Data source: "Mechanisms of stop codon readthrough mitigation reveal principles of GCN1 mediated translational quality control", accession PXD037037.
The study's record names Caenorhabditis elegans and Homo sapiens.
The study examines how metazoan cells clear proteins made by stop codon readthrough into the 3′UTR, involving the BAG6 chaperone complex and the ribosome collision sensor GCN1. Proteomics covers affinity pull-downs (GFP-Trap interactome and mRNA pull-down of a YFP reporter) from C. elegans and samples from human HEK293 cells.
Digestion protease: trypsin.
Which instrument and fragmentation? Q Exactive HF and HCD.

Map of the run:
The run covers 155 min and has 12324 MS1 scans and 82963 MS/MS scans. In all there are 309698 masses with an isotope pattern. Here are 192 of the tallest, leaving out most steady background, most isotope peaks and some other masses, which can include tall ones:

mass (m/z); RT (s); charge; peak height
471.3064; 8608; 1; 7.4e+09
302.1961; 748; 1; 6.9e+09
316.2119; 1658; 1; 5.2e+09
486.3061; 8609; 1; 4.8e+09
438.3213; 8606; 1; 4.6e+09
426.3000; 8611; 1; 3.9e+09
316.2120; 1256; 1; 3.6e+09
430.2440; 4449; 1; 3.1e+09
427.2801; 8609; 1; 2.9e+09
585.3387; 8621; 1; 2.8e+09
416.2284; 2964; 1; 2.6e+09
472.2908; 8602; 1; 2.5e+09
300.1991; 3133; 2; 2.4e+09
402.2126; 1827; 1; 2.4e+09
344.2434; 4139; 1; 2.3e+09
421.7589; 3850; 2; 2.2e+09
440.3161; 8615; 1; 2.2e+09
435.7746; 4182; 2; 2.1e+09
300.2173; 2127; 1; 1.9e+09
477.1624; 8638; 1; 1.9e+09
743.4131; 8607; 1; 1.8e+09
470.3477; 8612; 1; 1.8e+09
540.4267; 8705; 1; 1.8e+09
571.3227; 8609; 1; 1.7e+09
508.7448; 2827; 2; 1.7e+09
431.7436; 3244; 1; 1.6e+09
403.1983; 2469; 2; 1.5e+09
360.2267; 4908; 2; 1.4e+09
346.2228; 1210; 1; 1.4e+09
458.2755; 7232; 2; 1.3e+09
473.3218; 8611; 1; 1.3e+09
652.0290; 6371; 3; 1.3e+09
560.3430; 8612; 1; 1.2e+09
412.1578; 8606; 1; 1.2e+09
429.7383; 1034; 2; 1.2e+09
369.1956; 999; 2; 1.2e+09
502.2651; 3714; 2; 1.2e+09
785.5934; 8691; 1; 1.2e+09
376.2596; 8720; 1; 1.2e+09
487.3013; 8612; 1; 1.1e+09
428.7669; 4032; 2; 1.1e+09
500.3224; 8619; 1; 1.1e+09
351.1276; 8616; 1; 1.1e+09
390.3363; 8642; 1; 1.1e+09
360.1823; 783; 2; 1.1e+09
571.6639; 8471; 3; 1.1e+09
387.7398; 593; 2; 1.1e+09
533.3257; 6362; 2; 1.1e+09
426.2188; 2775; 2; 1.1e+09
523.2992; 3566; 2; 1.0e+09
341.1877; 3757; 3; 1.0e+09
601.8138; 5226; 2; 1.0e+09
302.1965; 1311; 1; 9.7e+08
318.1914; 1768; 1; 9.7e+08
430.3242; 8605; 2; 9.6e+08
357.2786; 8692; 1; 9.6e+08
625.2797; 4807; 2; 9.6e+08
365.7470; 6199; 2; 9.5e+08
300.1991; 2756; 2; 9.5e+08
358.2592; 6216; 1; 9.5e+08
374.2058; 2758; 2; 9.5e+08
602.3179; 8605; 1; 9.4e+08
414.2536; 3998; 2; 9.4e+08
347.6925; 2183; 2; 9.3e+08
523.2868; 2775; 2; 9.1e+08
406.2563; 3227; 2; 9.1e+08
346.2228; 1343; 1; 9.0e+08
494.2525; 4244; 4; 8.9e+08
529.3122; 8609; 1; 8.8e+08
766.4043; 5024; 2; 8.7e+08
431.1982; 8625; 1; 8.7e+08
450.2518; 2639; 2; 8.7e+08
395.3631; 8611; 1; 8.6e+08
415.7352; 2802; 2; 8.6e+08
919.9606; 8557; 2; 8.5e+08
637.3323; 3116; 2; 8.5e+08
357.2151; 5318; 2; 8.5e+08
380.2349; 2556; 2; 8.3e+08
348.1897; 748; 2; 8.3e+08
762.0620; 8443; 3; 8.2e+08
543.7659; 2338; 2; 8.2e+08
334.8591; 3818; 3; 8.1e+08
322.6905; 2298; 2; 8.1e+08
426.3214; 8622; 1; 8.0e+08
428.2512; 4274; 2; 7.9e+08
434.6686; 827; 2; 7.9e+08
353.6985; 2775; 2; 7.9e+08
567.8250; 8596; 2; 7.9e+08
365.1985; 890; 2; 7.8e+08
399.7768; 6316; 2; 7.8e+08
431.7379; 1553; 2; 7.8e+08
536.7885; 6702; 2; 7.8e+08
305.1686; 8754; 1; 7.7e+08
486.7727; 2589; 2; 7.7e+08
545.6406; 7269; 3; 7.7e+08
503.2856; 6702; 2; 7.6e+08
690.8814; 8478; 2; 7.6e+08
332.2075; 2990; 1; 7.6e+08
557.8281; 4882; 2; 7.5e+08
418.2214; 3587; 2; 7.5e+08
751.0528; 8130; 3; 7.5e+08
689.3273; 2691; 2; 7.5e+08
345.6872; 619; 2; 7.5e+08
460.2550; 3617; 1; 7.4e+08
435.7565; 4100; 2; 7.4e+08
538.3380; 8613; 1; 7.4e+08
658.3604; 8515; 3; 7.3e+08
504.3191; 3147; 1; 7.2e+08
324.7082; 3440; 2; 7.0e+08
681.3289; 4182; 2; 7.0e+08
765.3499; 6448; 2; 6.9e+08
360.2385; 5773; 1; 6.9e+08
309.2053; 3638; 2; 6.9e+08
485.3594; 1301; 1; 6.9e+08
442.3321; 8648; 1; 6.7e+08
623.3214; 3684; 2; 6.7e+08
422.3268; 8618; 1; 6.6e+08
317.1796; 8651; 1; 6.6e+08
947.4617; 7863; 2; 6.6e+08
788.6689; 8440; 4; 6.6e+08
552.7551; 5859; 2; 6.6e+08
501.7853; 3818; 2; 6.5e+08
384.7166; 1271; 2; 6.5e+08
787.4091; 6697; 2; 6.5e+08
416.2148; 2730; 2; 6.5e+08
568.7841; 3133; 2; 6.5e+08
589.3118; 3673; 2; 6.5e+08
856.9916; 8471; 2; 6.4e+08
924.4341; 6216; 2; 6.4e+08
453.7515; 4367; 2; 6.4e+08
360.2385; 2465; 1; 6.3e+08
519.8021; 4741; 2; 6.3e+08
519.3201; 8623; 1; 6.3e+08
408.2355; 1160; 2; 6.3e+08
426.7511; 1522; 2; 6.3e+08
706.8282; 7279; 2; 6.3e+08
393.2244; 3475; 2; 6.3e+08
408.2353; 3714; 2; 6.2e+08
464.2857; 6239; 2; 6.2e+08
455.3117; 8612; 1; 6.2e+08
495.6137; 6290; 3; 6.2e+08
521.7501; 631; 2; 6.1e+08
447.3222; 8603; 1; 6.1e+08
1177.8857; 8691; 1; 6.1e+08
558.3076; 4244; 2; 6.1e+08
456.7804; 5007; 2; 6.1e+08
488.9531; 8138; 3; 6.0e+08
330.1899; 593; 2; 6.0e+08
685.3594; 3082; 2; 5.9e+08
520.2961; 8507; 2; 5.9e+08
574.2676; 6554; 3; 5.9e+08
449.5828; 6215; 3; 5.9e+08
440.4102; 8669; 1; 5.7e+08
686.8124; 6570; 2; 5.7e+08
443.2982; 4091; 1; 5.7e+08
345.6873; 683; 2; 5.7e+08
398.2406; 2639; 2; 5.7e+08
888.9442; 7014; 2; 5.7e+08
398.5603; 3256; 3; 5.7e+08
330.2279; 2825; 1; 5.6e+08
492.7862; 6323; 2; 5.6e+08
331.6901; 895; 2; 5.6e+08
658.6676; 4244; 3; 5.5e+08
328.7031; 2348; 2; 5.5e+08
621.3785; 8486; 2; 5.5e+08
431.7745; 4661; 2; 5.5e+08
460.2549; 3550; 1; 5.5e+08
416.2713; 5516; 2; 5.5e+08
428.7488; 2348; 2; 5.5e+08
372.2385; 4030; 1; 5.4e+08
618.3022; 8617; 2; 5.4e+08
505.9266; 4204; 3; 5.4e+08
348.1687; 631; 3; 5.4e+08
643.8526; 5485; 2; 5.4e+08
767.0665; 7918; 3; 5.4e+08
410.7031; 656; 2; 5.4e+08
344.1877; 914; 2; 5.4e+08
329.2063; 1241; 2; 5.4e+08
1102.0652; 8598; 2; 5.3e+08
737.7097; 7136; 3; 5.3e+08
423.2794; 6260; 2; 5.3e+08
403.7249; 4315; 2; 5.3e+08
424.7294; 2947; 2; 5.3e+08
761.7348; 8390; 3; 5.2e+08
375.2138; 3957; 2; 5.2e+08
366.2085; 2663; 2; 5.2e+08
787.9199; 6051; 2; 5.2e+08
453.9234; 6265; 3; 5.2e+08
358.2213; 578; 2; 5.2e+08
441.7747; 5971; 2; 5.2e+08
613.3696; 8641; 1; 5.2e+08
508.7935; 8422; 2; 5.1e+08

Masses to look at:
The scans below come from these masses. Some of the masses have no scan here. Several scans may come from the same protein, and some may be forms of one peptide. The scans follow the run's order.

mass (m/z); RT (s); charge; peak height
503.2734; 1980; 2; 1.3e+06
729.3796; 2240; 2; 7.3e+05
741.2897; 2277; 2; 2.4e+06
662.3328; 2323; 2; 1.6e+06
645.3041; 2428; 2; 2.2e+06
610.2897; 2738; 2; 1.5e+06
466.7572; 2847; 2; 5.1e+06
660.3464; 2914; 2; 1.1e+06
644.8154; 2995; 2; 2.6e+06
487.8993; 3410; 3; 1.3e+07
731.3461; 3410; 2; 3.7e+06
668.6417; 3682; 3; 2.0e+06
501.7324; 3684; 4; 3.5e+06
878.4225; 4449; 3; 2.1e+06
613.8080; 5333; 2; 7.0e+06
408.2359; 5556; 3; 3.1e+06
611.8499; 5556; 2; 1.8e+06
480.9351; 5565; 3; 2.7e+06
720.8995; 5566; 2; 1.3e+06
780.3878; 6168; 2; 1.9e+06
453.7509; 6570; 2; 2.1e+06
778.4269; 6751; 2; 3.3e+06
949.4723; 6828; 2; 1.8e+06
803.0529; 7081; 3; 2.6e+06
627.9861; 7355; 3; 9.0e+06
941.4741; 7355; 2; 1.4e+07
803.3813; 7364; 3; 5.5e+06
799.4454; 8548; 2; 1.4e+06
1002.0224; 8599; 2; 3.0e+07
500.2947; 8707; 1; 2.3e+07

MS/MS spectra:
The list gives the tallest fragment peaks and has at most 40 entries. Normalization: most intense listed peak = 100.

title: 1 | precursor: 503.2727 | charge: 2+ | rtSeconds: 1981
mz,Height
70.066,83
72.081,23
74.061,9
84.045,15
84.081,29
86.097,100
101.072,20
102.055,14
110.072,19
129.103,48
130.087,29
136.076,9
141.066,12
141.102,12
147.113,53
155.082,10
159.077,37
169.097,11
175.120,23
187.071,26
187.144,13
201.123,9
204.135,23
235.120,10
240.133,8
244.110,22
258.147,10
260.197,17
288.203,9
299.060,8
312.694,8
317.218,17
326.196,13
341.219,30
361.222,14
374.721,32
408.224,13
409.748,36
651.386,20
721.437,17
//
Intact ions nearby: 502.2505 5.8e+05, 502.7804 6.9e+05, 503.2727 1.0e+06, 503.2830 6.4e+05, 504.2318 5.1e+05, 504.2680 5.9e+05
Interpreted peaks:
147.113: y1
341.219: y3
651.386: y7
326.196: y7^2
374.721: y8^2
187.071: b2
129.103: y1-H2O
130.087: y1-NH3
159.077: a2
240.133: int(PAA)
408.224: int(PPAAA)
70.066: imm. P
84.081: imm. K-NH3
Best candidate: ADAPPAAAPPK (confidence 0.99)

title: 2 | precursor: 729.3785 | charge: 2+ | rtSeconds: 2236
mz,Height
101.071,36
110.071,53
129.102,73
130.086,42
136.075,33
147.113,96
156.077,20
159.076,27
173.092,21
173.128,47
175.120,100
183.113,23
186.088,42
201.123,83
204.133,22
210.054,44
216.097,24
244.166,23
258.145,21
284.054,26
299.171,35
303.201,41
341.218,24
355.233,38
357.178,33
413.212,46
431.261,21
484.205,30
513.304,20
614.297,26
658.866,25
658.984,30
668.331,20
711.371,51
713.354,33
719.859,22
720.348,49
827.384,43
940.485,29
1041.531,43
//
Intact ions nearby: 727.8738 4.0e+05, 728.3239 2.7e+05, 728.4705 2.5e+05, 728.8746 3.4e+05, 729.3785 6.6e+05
Interpreted peaks:
147.113: y1
413.212: y3
614.297: y5
713.354: y6
357.178: y6^2
827.384: y7
940.485: y8
1041.531: y9
201.123: b2
129.102: y1-H2O
130.086: y1-NH3
258.145: y2-H2O
183.113: b2-H2O
173.128: a2
719.859: p-H2O^2
720.348: p-NH3^2
216.097: int(SQ)
101.071: imm. Q
110.071: imm. H
Best candidate: ISSQTLNVNSHEK picked at isotope +1 (confidence 0.99)

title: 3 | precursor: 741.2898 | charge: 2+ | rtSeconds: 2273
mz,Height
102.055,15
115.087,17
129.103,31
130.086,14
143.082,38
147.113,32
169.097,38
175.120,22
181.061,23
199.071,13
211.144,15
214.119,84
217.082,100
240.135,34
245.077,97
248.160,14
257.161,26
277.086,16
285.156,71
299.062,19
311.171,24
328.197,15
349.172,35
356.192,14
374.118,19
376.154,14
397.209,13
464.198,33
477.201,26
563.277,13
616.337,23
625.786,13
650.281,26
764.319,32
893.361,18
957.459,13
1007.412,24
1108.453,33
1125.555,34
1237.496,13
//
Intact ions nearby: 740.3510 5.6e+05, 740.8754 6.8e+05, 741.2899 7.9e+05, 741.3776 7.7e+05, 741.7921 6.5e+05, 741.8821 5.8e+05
Interpreted peaks:
147.113: y1
349.172: y3
464.198: y4
650.281: y5
764.319: y6
893.361: y7
1007.412: y8
1108.453: y9
1237.496: y10
245.077: b2
374.118: b3
129.103: y1-H2O
130.086: y1-NH3
217.082: a2
102.055: imm. E
Best candidate: DEETNENWDSDK (confidence 0.99)

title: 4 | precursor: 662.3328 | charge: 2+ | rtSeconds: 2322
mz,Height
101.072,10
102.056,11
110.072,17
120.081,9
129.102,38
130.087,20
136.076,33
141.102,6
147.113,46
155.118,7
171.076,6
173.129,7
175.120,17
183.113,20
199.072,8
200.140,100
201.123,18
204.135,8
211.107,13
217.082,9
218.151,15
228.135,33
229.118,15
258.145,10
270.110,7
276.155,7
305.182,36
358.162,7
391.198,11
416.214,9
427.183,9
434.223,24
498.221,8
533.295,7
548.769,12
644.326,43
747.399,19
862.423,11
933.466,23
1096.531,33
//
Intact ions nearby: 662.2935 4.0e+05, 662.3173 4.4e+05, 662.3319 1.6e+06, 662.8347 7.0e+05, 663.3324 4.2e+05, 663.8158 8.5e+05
Interpreted peaks:
147.113: y1
276.155: y2
747.399: y6
862.423: y7
933.466: y8
1096.531: y9
548.769: y9^2
228.135: b2
391.198: b3
129.102: y1-H2O
130.087: y1-NH3
258.145: y2-H2O
211.107: b2-NH3
200.140: a2
201.123: int(EV-CO)
229.118: int(EV)
358.162: int(EVE)
102.056: imm. E
136.076: imm. Y
Best candidate: NLYADSREVEK (confidence 0.99)

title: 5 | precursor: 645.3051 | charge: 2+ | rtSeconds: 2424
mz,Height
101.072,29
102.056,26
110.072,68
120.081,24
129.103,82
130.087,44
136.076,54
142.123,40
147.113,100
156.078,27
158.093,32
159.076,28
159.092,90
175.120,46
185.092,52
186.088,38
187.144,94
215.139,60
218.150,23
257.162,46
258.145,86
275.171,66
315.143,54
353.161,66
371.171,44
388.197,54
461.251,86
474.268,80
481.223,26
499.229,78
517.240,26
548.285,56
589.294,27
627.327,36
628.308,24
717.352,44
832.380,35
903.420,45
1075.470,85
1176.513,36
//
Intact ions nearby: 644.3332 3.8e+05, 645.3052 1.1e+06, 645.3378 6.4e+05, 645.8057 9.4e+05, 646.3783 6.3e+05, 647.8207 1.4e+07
Interpreted peaks:
474.268: y4
589.294: y5
717.352: y6
832.380: y7
903.420: y8
1075.470: y10
1176.513: y11
215.139: b2
187.144: a2
101.072: imm. Q
102.056: imm. E
Best candidate: LTGDADQDVREA (confidence 0.99)

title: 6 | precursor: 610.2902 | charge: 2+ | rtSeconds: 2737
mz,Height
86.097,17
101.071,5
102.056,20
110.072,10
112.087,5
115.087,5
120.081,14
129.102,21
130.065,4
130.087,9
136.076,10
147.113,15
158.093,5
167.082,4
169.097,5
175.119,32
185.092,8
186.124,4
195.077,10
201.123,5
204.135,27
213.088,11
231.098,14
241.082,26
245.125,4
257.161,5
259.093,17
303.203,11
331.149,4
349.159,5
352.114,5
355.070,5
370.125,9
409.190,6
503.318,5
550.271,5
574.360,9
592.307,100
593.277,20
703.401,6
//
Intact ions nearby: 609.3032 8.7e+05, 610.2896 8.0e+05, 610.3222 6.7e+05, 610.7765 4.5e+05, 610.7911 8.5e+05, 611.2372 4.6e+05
Interpreted peaks:
147.113: y1
204.135: y2
303.203: y3
503.318: y5
574.360: y6
703.401: y7
259.093: b2
129.102: y1-H2O
130.087: y1-NH3
186.124: y2-H2O
241.082: b2-H2O
370.125: b3-H2O
102.056: a1
231.098: a2
86.097: imm. L/I
Best candidate: EEEEEASLVGK (confidence 0.99)

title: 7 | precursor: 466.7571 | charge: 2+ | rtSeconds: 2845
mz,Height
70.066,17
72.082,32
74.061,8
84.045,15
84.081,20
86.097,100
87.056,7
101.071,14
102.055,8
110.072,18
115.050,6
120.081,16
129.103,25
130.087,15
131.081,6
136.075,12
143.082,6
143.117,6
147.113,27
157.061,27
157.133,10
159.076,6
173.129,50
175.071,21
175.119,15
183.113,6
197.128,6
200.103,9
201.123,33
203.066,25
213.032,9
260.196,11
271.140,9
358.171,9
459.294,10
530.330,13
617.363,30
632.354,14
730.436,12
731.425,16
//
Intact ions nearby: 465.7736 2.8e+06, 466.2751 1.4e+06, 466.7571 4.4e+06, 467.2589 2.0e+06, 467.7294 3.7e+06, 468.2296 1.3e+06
Interpreted peaks:
147.113: y1
260.196: y2
459.294: y4
530.330: y5
617.363: y6
203.066: b2
129.103: y1-H2O
130.087: y1-NH3
175.071: a2
271.140: int(AAQ)
358.171: int(SAAQ)
84.045: imm. Q-NH3
84.081: imm. K-NH3
86.097: imm. L/I
101.071: imm. Q
Best candidate: SDLSAAQLK (confidence 0.99)

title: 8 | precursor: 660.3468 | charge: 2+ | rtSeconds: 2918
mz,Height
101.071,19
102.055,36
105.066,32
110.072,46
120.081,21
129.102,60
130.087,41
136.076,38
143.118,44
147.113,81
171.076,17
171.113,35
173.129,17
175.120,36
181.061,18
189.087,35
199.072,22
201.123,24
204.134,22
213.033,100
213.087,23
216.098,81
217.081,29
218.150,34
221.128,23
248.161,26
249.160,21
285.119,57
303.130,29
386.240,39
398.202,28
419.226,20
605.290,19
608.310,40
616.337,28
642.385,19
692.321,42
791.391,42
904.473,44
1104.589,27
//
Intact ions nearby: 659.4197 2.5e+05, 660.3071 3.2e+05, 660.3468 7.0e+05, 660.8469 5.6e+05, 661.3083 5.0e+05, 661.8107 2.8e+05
Interpreted peaks:
147.113: y1
204.134: y2
419.226: y5
605.290: y7
692.321: y8
791.391: y9
904.473: y10
1104.589: y12
216.098: b2
303.130: b3
129.102: y1-H2O
130.087: y1-NH3
608.310: y13-NH3^2
199.072: b2-NH3
285.119: b3-H2O
398.202: b4-H2O
173.129: int(SI-CO)
189.087: int(ES-CO)
201.123: int(SI)
217.081: int(ES)
101.071: imm. Q
102.055: imm. E
Best candidate: SQSIIVSGESGAGK (confidence 0.99)

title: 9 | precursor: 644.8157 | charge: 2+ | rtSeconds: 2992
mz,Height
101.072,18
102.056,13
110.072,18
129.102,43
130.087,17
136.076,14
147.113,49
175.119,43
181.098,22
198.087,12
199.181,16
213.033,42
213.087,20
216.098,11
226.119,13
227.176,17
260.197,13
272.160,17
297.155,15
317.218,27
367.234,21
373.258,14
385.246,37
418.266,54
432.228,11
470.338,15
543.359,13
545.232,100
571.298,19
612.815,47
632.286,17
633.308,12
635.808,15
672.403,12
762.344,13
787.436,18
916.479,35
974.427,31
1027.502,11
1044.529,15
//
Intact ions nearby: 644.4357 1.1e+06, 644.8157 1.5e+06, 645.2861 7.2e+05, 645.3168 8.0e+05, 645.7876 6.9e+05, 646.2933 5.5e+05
Interpreted peaks:
175.119: y1
373.258: y3
543.359: y5
672.403: y6
787.436: y7
916.479: y8
1044.529: y9
571.298: y10^2
1027.502: y9-NH3
181.098: b2-CH4SO
612.815: p-CH4SO^2
635.808: p-H2O^2
101.072: imm. Q
102.056: imm. E
Best candidate: M[+15.9949]PQEDEAVVVR (confidence 0.99)

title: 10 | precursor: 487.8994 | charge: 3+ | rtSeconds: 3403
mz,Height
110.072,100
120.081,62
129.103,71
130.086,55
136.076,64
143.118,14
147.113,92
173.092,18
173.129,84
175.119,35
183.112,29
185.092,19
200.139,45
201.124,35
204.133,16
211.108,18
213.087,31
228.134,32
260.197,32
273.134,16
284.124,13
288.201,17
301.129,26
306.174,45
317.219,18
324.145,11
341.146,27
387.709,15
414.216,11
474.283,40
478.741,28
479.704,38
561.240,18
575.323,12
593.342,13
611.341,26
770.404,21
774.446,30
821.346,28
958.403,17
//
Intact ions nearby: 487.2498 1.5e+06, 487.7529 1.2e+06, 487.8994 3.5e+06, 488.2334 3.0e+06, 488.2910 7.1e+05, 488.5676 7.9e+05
Interpreted peaks:
147.113: y1
260.197: y2
317.219: y3
821.346: y7
958.403: y8
479.704: y8^2
561.240: y9^2
228.134: b2
129.103: y1-H2O
130.086: y1-NH3
211.108: b2-NH3
200.139: a2
273.134: int(YH-CO)
301.129: int(YH)
414.216: int(IYH)
110.072: imm. H
136.076: imm. Y
Best candidate: LNIYHDC[+57.0215]NDGIK (confidence 0.99)

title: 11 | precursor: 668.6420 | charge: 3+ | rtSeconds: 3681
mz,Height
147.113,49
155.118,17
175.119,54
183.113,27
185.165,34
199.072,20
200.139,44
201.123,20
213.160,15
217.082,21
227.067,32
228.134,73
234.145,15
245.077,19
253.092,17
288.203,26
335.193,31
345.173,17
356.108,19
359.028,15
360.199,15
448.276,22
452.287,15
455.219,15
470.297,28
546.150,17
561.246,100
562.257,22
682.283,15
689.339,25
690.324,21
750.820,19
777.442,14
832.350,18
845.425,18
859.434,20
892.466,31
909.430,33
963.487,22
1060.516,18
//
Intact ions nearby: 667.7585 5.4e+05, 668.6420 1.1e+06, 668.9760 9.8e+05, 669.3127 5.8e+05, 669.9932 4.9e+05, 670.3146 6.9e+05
Relative to scan 10, the neutral mass is about 542.23 Da heavier. Shared peaks include scan 10's b2. Shifted by that mass, divided by the ion's charge: that scan's y1 to 689.339 (y5 here), y8^2 to 750.820 (y12^2 here), y9^2 to 832.350 (y13^2 here).
Interpreted peaks:
175.119: y1
561.246: y4
689.339: y5
345.173: y5^2
682.283: y11^2
750.820: y12^2
832.350: y13^2
228.134: b2
200.139: a2
Best candidate: LNIYHDC[+57.0215]NDGIKPC[+57.0215]Q[+0.9840]R (confidence 0.98)

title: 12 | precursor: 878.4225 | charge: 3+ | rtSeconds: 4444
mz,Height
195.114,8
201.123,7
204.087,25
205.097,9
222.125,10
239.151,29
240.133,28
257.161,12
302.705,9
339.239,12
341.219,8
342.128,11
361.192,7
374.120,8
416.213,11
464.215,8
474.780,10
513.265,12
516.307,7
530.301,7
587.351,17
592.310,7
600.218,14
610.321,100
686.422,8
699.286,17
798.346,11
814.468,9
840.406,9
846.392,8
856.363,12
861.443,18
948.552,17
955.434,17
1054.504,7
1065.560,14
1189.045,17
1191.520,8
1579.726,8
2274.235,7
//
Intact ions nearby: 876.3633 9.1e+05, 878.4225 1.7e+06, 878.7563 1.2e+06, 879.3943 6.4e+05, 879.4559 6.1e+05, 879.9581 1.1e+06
Interpreted peaks:
416.213: y4
513.265: y5
610.321: y6
948.552: y9
474.780: y9^2
1579.726: y14
1189.045: y21^2
257.161: b2
856.363: b7
955.434: b8
1054.504: b9
592.310: y6-H2O
361.192: y7-NH3^2
530.301: y10-H2O^2
239.151: b2-H2O
240.133: b2-NH3
195.114: int(PP)
339.239: int(PLK)
342.128: int(PED)
374.120: int(EDE)
464.215: int(PPPGD)
600.218: int(PEDEE)
699.286: int(PEDEEV)
Best candidate: KQPEDEEVVEEEDEPLKPPPGDK (confidence 0.90)

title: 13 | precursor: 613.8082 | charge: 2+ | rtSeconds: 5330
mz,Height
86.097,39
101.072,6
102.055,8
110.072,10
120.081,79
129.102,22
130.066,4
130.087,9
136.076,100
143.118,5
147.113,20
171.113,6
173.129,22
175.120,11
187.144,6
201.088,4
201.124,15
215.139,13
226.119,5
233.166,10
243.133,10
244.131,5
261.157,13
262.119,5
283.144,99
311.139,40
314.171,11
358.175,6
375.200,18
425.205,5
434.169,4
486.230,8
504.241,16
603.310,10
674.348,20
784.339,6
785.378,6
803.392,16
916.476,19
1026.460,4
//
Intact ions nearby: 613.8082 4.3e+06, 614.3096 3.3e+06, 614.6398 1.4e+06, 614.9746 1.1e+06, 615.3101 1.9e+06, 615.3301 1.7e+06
Interpreted peaks:
147.113: y1
261.157: y2
375.200: y3
504.241: y4
603.310: y5
674.348: y6
803.392: y7
916.476: y8
311.139: b2
129.102: y1-H2O
130.087: y1-NH3
244.131: y2-NH3
358.175: y3-NH3
486.230: y4-H2O
785.378: y7-H2O
283.144: a2
143.118: int(AV-CO)
171.113: int(AV)
201.088: int(EA)
215.139: int(LE-CO)
243.133: int(LE)
314.171: int(LEA)
86.097: imm. L/I
102.055: imm. E
120.081: imm. F
136.076: imm. Y
Best candidate: YFLEAVENNK (confidence 0.99)

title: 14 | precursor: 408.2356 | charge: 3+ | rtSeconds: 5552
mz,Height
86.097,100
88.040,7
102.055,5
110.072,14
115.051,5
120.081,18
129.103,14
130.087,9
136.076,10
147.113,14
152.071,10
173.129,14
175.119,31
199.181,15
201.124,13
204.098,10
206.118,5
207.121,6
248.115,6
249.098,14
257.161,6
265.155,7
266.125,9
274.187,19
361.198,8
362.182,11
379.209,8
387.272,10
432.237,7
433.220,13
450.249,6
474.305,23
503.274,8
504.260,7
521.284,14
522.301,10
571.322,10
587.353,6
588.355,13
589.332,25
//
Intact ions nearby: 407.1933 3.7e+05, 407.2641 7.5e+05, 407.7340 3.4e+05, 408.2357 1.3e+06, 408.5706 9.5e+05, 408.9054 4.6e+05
Interpreted peaks:
175.119: y1
274.187: y2
387.272: y3
474.305: y4
589.332: y5
266.125: b2
379.209: b3
450.249: b4
521.284: b5
257.161: y2-NH3
571.322: y5-H2O
248.115: b2-H2O
249.098: b2-NH3
361.198: b3-H2O
362.182: b3-NH3
432.237: b4-H2O
433.220: b4-NH3
503.274: b5-H2O
504.260: b5-NH3
173.129: int(SL-CO)
201.124: int(SL)
86.097: imm. L/I
88.040: imm. D
110.072: imm. H
Best candidate: QHLAALDSLVR (confidence 0.99)

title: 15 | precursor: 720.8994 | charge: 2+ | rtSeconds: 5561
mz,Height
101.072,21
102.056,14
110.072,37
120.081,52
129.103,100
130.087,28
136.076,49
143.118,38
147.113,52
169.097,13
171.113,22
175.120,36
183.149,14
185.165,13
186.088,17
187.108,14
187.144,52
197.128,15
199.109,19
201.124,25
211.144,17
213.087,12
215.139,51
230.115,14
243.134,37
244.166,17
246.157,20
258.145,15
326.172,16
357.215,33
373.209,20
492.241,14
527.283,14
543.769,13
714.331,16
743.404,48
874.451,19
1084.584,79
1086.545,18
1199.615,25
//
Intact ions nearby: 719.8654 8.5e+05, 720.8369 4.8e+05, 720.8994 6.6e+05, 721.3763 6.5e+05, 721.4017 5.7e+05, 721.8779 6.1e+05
Interpreted peaks:
175.120: y1
246.157: y2
743.404: y7
874.451: y8
1084.584: y10
1199.615: y11
357.215: b3
326.172: int(IDP)
102.056: imm. E
Best candidate: KIDPIMPGTLEAR (confidence 0.99)

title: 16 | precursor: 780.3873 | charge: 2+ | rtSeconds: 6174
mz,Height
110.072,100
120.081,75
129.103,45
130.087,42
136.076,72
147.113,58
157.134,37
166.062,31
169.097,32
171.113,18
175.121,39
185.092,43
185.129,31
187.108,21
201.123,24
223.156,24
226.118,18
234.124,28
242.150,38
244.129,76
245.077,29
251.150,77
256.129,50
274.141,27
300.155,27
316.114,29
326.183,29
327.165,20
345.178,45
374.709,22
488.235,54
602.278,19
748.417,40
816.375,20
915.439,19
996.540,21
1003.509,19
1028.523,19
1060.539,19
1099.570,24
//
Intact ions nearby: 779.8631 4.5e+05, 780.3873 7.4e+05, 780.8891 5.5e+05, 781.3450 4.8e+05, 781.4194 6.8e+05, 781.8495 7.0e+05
Interpreted peaks:
147.113: y1
1003.509: y9
1060.539: y10
185.129: b2
300.155: b3
129.103: y1-H2O
130.087: y1-NH3
996.540: y10-CH4SO
157.134: a2
Best candidate: ALDEAGPAEIAEM[+15.9949]VK (confidence 0.90)

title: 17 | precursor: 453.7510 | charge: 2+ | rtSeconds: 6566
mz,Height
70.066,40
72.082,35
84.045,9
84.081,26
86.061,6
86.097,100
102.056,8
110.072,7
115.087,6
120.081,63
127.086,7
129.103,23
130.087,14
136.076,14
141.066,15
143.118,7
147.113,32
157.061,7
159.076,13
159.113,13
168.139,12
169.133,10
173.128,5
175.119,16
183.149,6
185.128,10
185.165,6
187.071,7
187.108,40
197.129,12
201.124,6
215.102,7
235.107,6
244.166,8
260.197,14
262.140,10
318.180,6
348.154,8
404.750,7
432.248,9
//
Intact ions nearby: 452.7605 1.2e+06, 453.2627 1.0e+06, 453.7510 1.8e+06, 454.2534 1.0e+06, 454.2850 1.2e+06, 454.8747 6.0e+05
Interpreted peaks:
147.113: y1
260.197: y2
187.071: b2
129.103: y1-H2O
130.087: y1-NH3
159.076: a2
348.154: int(FEA)
84.045: imm. E-H2O
84.081: imm. K-NH3
86.097: imm. L/I
102.056: imm. E
120.081: imm. F
Best candidate: ADFEALLK (confidence 0.90)

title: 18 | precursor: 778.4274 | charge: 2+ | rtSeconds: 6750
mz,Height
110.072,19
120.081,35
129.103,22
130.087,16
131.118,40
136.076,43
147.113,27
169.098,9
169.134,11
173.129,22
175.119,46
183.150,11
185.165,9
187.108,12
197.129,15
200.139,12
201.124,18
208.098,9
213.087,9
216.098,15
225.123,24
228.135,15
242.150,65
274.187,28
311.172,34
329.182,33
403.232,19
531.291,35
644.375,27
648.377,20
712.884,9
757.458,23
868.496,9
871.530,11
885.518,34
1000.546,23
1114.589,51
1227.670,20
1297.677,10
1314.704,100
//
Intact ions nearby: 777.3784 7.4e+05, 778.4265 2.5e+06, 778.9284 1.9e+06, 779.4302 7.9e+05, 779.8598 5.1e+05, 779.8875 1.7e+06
Interpreted peaks:
175.119: y1
274.187: y2
403.232: y3
531.291: y4
644.375: y5
757.458: y6
885.518: y7
1000.546: y8
1114.589: y9
1227.670: y10
1314.704: y11
242.150: b2
329.182: b3
868.496: y7-NH3
1297.677: y11-NH3
712.884: y12-H2O^2
225.123: b2-NH3
311.172: b3-H2O
173.129: int(SL-CO)
200.139: int(LN-CO)
201.124: int(SL)
216.098: int(QS)
228.135: int(LN)
Best candidate: IQSLNDQLIQEVR (confidence 0.99)

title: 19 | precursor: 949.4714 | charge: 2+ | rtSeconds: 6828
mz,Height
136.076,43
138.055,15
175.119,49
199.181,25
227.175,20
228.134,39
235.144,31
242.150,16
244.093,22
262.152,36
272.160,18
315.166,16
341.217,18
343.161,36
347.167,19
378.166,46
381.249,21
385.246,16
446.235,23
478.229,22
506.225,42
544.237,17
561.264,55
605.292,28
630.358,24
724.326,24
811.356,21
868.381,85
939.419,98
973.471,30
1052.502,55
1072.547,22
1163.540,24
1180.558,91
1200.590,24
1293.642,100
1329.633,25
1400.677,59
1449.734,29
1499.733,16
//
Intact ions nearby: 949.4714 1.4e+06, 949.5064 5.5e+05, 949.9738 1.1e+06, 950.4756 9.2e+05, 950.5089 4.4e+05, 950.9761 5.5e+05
Interpreted peaks:
175.119: y1
262.152: y2
561.264: y5
724.326: y6
811.356: y7
868.381: y8
939.419: y9
1052.502: y10
1180.558: y11
1293.642: y12
1449.734: y14
378.166: b3
506.225: b5
605.292: b6
544.237: y5-NH3
1163.540: y11-NH3
235.144: a2
478.229: a5
228.134: int(AGV)
242.150: int(IQ)
244.093: int(DAG)
341.217: int(VIQ)
343.161: int(DAGV)
136.076: imm. Y
Best candidate: VYDAGVIQLAGSYP[+15.9949]GESR (confidence 0.70); alternatively something else (confidence 0.30)

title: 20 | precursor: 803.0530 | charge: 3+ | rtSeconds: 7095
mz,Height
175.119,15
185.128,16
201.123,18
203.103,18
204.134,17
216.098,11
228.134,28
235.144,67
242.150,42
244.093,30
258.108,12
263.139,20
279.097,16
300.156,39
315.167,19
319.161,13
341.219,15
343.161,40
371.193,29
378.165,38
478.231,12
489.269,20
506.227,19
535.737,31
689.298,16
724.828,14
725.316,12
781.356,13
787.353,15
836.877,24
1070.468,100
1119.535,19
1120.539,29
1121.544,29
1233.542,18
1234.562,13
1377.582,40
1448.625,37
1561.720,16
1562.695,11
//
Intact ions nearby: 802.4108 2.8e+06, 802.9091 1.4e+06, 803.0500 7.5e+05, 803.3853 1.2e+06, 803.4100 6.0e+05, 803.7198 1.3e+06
Interpreted peaks:
787.353: y6
1070.468: y9
535.737: y9^2
1233.542: y10
1377.582: y12
689.298: y12^2
1448.625: y13
724.828: y13^2
1561.720: y14
781.356: y14^2
263.139: b2
378.165: b3
506.227: b5
836.877: y15-NH3^2
235.144: a2
478.231: a5
185.128: int(LA)
216.098: int(AGS)
228.134: int(AGV)
242.150: int(IQ)
244.093: int(DAG)
279.097: int(YD)
341.219: int(VIQ)
343.161: int(DAGV)
Best candidate: VYDAGVIQLAGSYPGESRDC[+57.0215]IH (confidence 0.90)

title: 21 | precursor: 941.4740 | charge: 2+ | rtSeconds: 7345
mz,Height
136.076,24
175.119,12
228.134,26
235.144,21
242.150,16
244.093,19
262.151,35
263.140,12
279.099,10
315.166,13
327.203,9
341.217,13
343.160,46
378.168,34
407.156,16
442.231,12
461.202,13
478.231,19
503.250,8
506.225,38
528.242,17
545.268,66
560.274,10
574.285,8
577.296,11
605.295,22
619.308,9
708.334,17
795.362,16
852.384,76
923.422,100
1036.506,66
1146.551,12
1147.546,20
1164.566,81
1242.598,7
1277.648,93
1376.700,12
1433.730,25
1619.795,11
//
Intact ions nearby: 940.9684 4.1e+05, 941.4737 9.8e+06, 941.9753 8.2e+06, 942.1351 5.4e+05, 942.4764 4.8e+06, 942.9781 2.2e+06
Against scan 20, the neutral mass is about 525.20 Da lighter. Recurring here: that scan's b2, b3 and b5. Shifted by that mass: scan 20's y6 to 262.151 (y2 here), y9 to 545.268 (y5 here), y10 to 708.334 (y6 here), y12 to 852.384 (y8 here), y13 to 923.422 (y9 here).
Interpreted peaks:
175.119: y1
262.151: y2
545.268: y5
708.334: y6
795.362: y7
852.384: y8
923.422: y9
1036.506: y10
1164.566: y11
1277.648: y12
1433.730: y14
1619.795: y16
263.140: b2
378.168: b3
506.225: b5
605.295: b6
528.242: y5-NH3
1146.551: y11-H2O
1147.546: y11-NH3
235.144: a2
478.231: a5
577.296: a6
228.134: int(AGV)
242.150: int(IQ)
244.093: int(DAG)
279.099: int(YD)
341.217: int(VIQ)
343.160: int(DAGV)
407.156: int(YDAG)
136.076: imm. Y
Best candidate: VYDAGVIQLAGSYPGESR (confidence 0.99)

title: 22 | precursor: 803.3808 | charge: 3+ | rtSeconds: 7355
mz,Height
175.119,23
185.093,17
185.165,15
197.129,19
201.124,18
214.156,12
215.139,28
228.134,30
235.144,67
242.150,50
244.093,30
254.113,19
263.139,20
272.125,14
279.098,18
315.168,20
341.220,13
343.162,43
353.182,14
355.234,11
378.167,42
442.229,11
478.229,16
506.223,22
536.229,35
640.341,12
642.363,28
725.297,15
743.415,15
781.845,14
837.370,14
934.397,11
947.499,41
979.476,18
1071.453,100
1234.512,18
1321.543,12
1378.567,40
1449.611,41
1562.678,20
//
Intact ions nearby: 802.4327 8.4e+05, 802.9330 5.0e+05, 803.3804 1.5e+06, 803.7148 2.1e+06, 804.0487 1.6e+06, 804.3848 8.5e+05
Interpreted peaks: none made
Best candidate: unassigned

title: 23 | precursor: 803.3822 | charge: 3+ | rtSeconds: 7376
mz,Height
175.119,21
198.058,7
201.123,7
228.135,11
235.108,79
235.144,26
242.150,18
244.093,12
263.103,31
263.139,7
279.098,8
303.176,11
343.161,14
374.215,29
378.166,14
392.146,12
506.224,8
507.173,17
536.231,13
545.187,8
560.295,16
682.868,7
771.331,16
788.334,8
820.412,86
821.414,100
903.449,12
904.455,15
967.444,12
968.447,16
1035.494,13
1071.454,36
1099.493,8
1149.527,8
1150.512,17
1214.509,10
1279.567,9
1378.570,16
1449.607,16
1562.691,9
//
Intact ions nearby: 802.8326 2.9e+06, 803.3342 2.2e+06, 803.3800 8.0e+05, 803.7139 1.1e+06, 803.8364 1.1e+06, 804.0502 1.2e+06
Interpreted peaks: none made
Best candidate: no peptide assigned

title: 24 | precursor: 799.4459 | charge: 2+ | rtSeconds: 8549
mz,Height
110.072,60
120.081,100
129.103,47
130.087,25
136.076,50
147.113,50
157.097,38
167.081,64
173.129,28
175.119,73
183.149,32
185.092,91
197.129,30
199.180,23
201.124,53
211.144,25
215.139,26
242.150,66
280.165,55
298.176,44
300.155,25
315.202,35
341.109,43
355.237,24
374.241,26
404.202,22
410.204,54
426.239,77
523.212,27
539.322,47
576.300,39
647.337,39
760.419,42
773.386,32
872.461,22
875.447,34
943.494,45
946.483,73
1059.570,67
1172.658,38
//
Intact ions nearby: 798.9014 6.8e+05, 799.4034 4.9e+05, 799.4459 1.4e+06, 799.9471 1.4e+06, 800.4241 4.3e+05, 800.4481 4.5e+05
Interpreted peaks:
147.113: y1
374.241: y3
576.300: y5
647.337: y6
760.419: y7
875.447: y8
946.483: y9
1059.570: y10
1172.658: y11
185.092: b2
298.176: b3
426.239: b4
539.322: b5
129.103: y1-H2O
130.087: y1-NH3
167.081: b2-H2O
280.165: b3-H2O
157.097: a2
173.129: int(SL-CO)
201.124: int(SL)
242.150: int(LQ)
300.155: int(LAD)
355.237: int(LQL)
Best candidate: PSLQLLADIASDNLK (confidence 0.99)

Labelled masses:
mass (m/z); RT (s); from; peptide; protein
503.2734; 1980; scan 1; ADAPPAAAPPK; zyg-9
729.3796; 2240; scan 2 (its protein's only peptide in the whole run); ISSQTLNVNSHEK picked at isotope +1; mon-2 (rests on one peptide)
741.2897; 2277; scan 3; DEETNENWDSDK; F27D4.4
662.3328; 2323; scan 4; NLYADSREVEK; F27D4.4
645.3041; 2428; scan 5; LTGDADQDVREA; zyg-9
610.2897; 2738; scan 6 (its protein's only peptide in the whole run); EEEEEASLVGK; ddx-10 (rests on one peptide)
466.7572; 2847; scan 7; SDLSAAQLK; AMPK1_CBM domain-containing protein (H2L049)
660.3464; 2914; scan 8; SQSIIVSGESGAGK; Hum-2 (Q17383)
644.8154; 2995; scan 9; M[+15.9949]PQEDEAVVVR; zyg-9
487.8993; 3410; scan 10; LNIYHDC[+57.0215]NDGIK; ttr-6
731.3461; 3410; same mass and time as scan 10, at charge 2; LNIYHDC[+57.0215]NDGIK; ttr-6
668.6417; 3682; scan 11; LNIYHDC[+57.0215]NDGIKPC[+57.0215]Q[+0.9840]R; ttr-6
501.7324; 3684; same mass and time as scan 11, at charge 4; LNIYHDC[+57.0215]NDGIKPC[+57.0215]Q[+0.9840]R; ttr-6
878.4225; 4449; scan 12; KQPEDEEVVEEEDEPLKPPPGDK; zyg-9
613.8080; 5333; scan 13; YFLEAVENNK; F27D4.4
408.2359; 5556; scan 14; QHLAALDSLVR; zyg-9
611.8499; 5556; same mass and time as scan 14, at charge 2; QHLAALDSLVR; zyg-9
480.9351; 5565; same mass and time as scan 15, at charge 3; KIDPIMPGTLEAR; zyg-9
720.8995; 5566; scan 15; KIDPIMPGTLEAR; zyg-9
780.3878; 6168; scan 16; ALDEAGPAEIAEM[+15.9949]VK; zyg-9
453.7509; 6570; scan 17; ADFEALLK; Hum-2 (Q17383)
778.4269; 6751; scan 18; IQSLNDQLIQEVR; AMPK1_CBM domain-containing protein (H2L049)
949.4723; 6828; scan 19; VYDAGVIQLAGSYP[+15.9949]GESR (uncertain); ttr-6, if the peptide is right
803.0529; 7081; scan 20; VYDAGVIQLAGSYPGESRDC[+57.0215]IH; ttr-6
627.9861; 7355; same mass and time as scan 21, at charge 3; VYDAGVIQLAGSYPGESR; ttr-6
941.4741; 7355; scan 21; VYDAGVIQLAGSYPGESR; ttr-6
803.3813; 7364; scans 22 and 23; unknown; -
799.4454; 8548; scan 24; PSLQLLADIASDNLK; zyg-9
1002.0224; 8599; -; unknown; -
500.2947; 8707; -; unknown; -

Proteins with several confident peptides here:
- Scans 1, 5, 9, 12, 14, 15, 16 and 24: 8 peptides of Zygote defective protein 9 (zyg-9, G5EEM5). These scans cover residues 186-197, 498-512, 523-537, 542-552, 559-581, 663-673 and 1241-1264 of its 1415 residues.
- Scans 3, 4 and 13: 3 peptides of Zinc finger CCCH domain-containing protein 15 homolog (F27D4.4, Q93618). These scans cover residues 126-148 and 169-178 of its 374 residues.
- Scans 7 and 18: 2 peptides of AMPK1_CBM domain-containing protein (CELE_F46H5.7, H2L049). These scans cover residues 192-200 and 422-434 of its 578 residues.
- Scans 8 and 17: 2 peptides of Hum-2 (Q17383). These scans cover residues 197-210 and 349-356 of its 1839 residues.
- Scans 10, 11, 20 and 21: 4 peptides of Transthyretin-like family protein (ttr-6, O17345). These scans cover residues 85-100 and 120-141 of its 141 residues. Scan 19 may belong here too.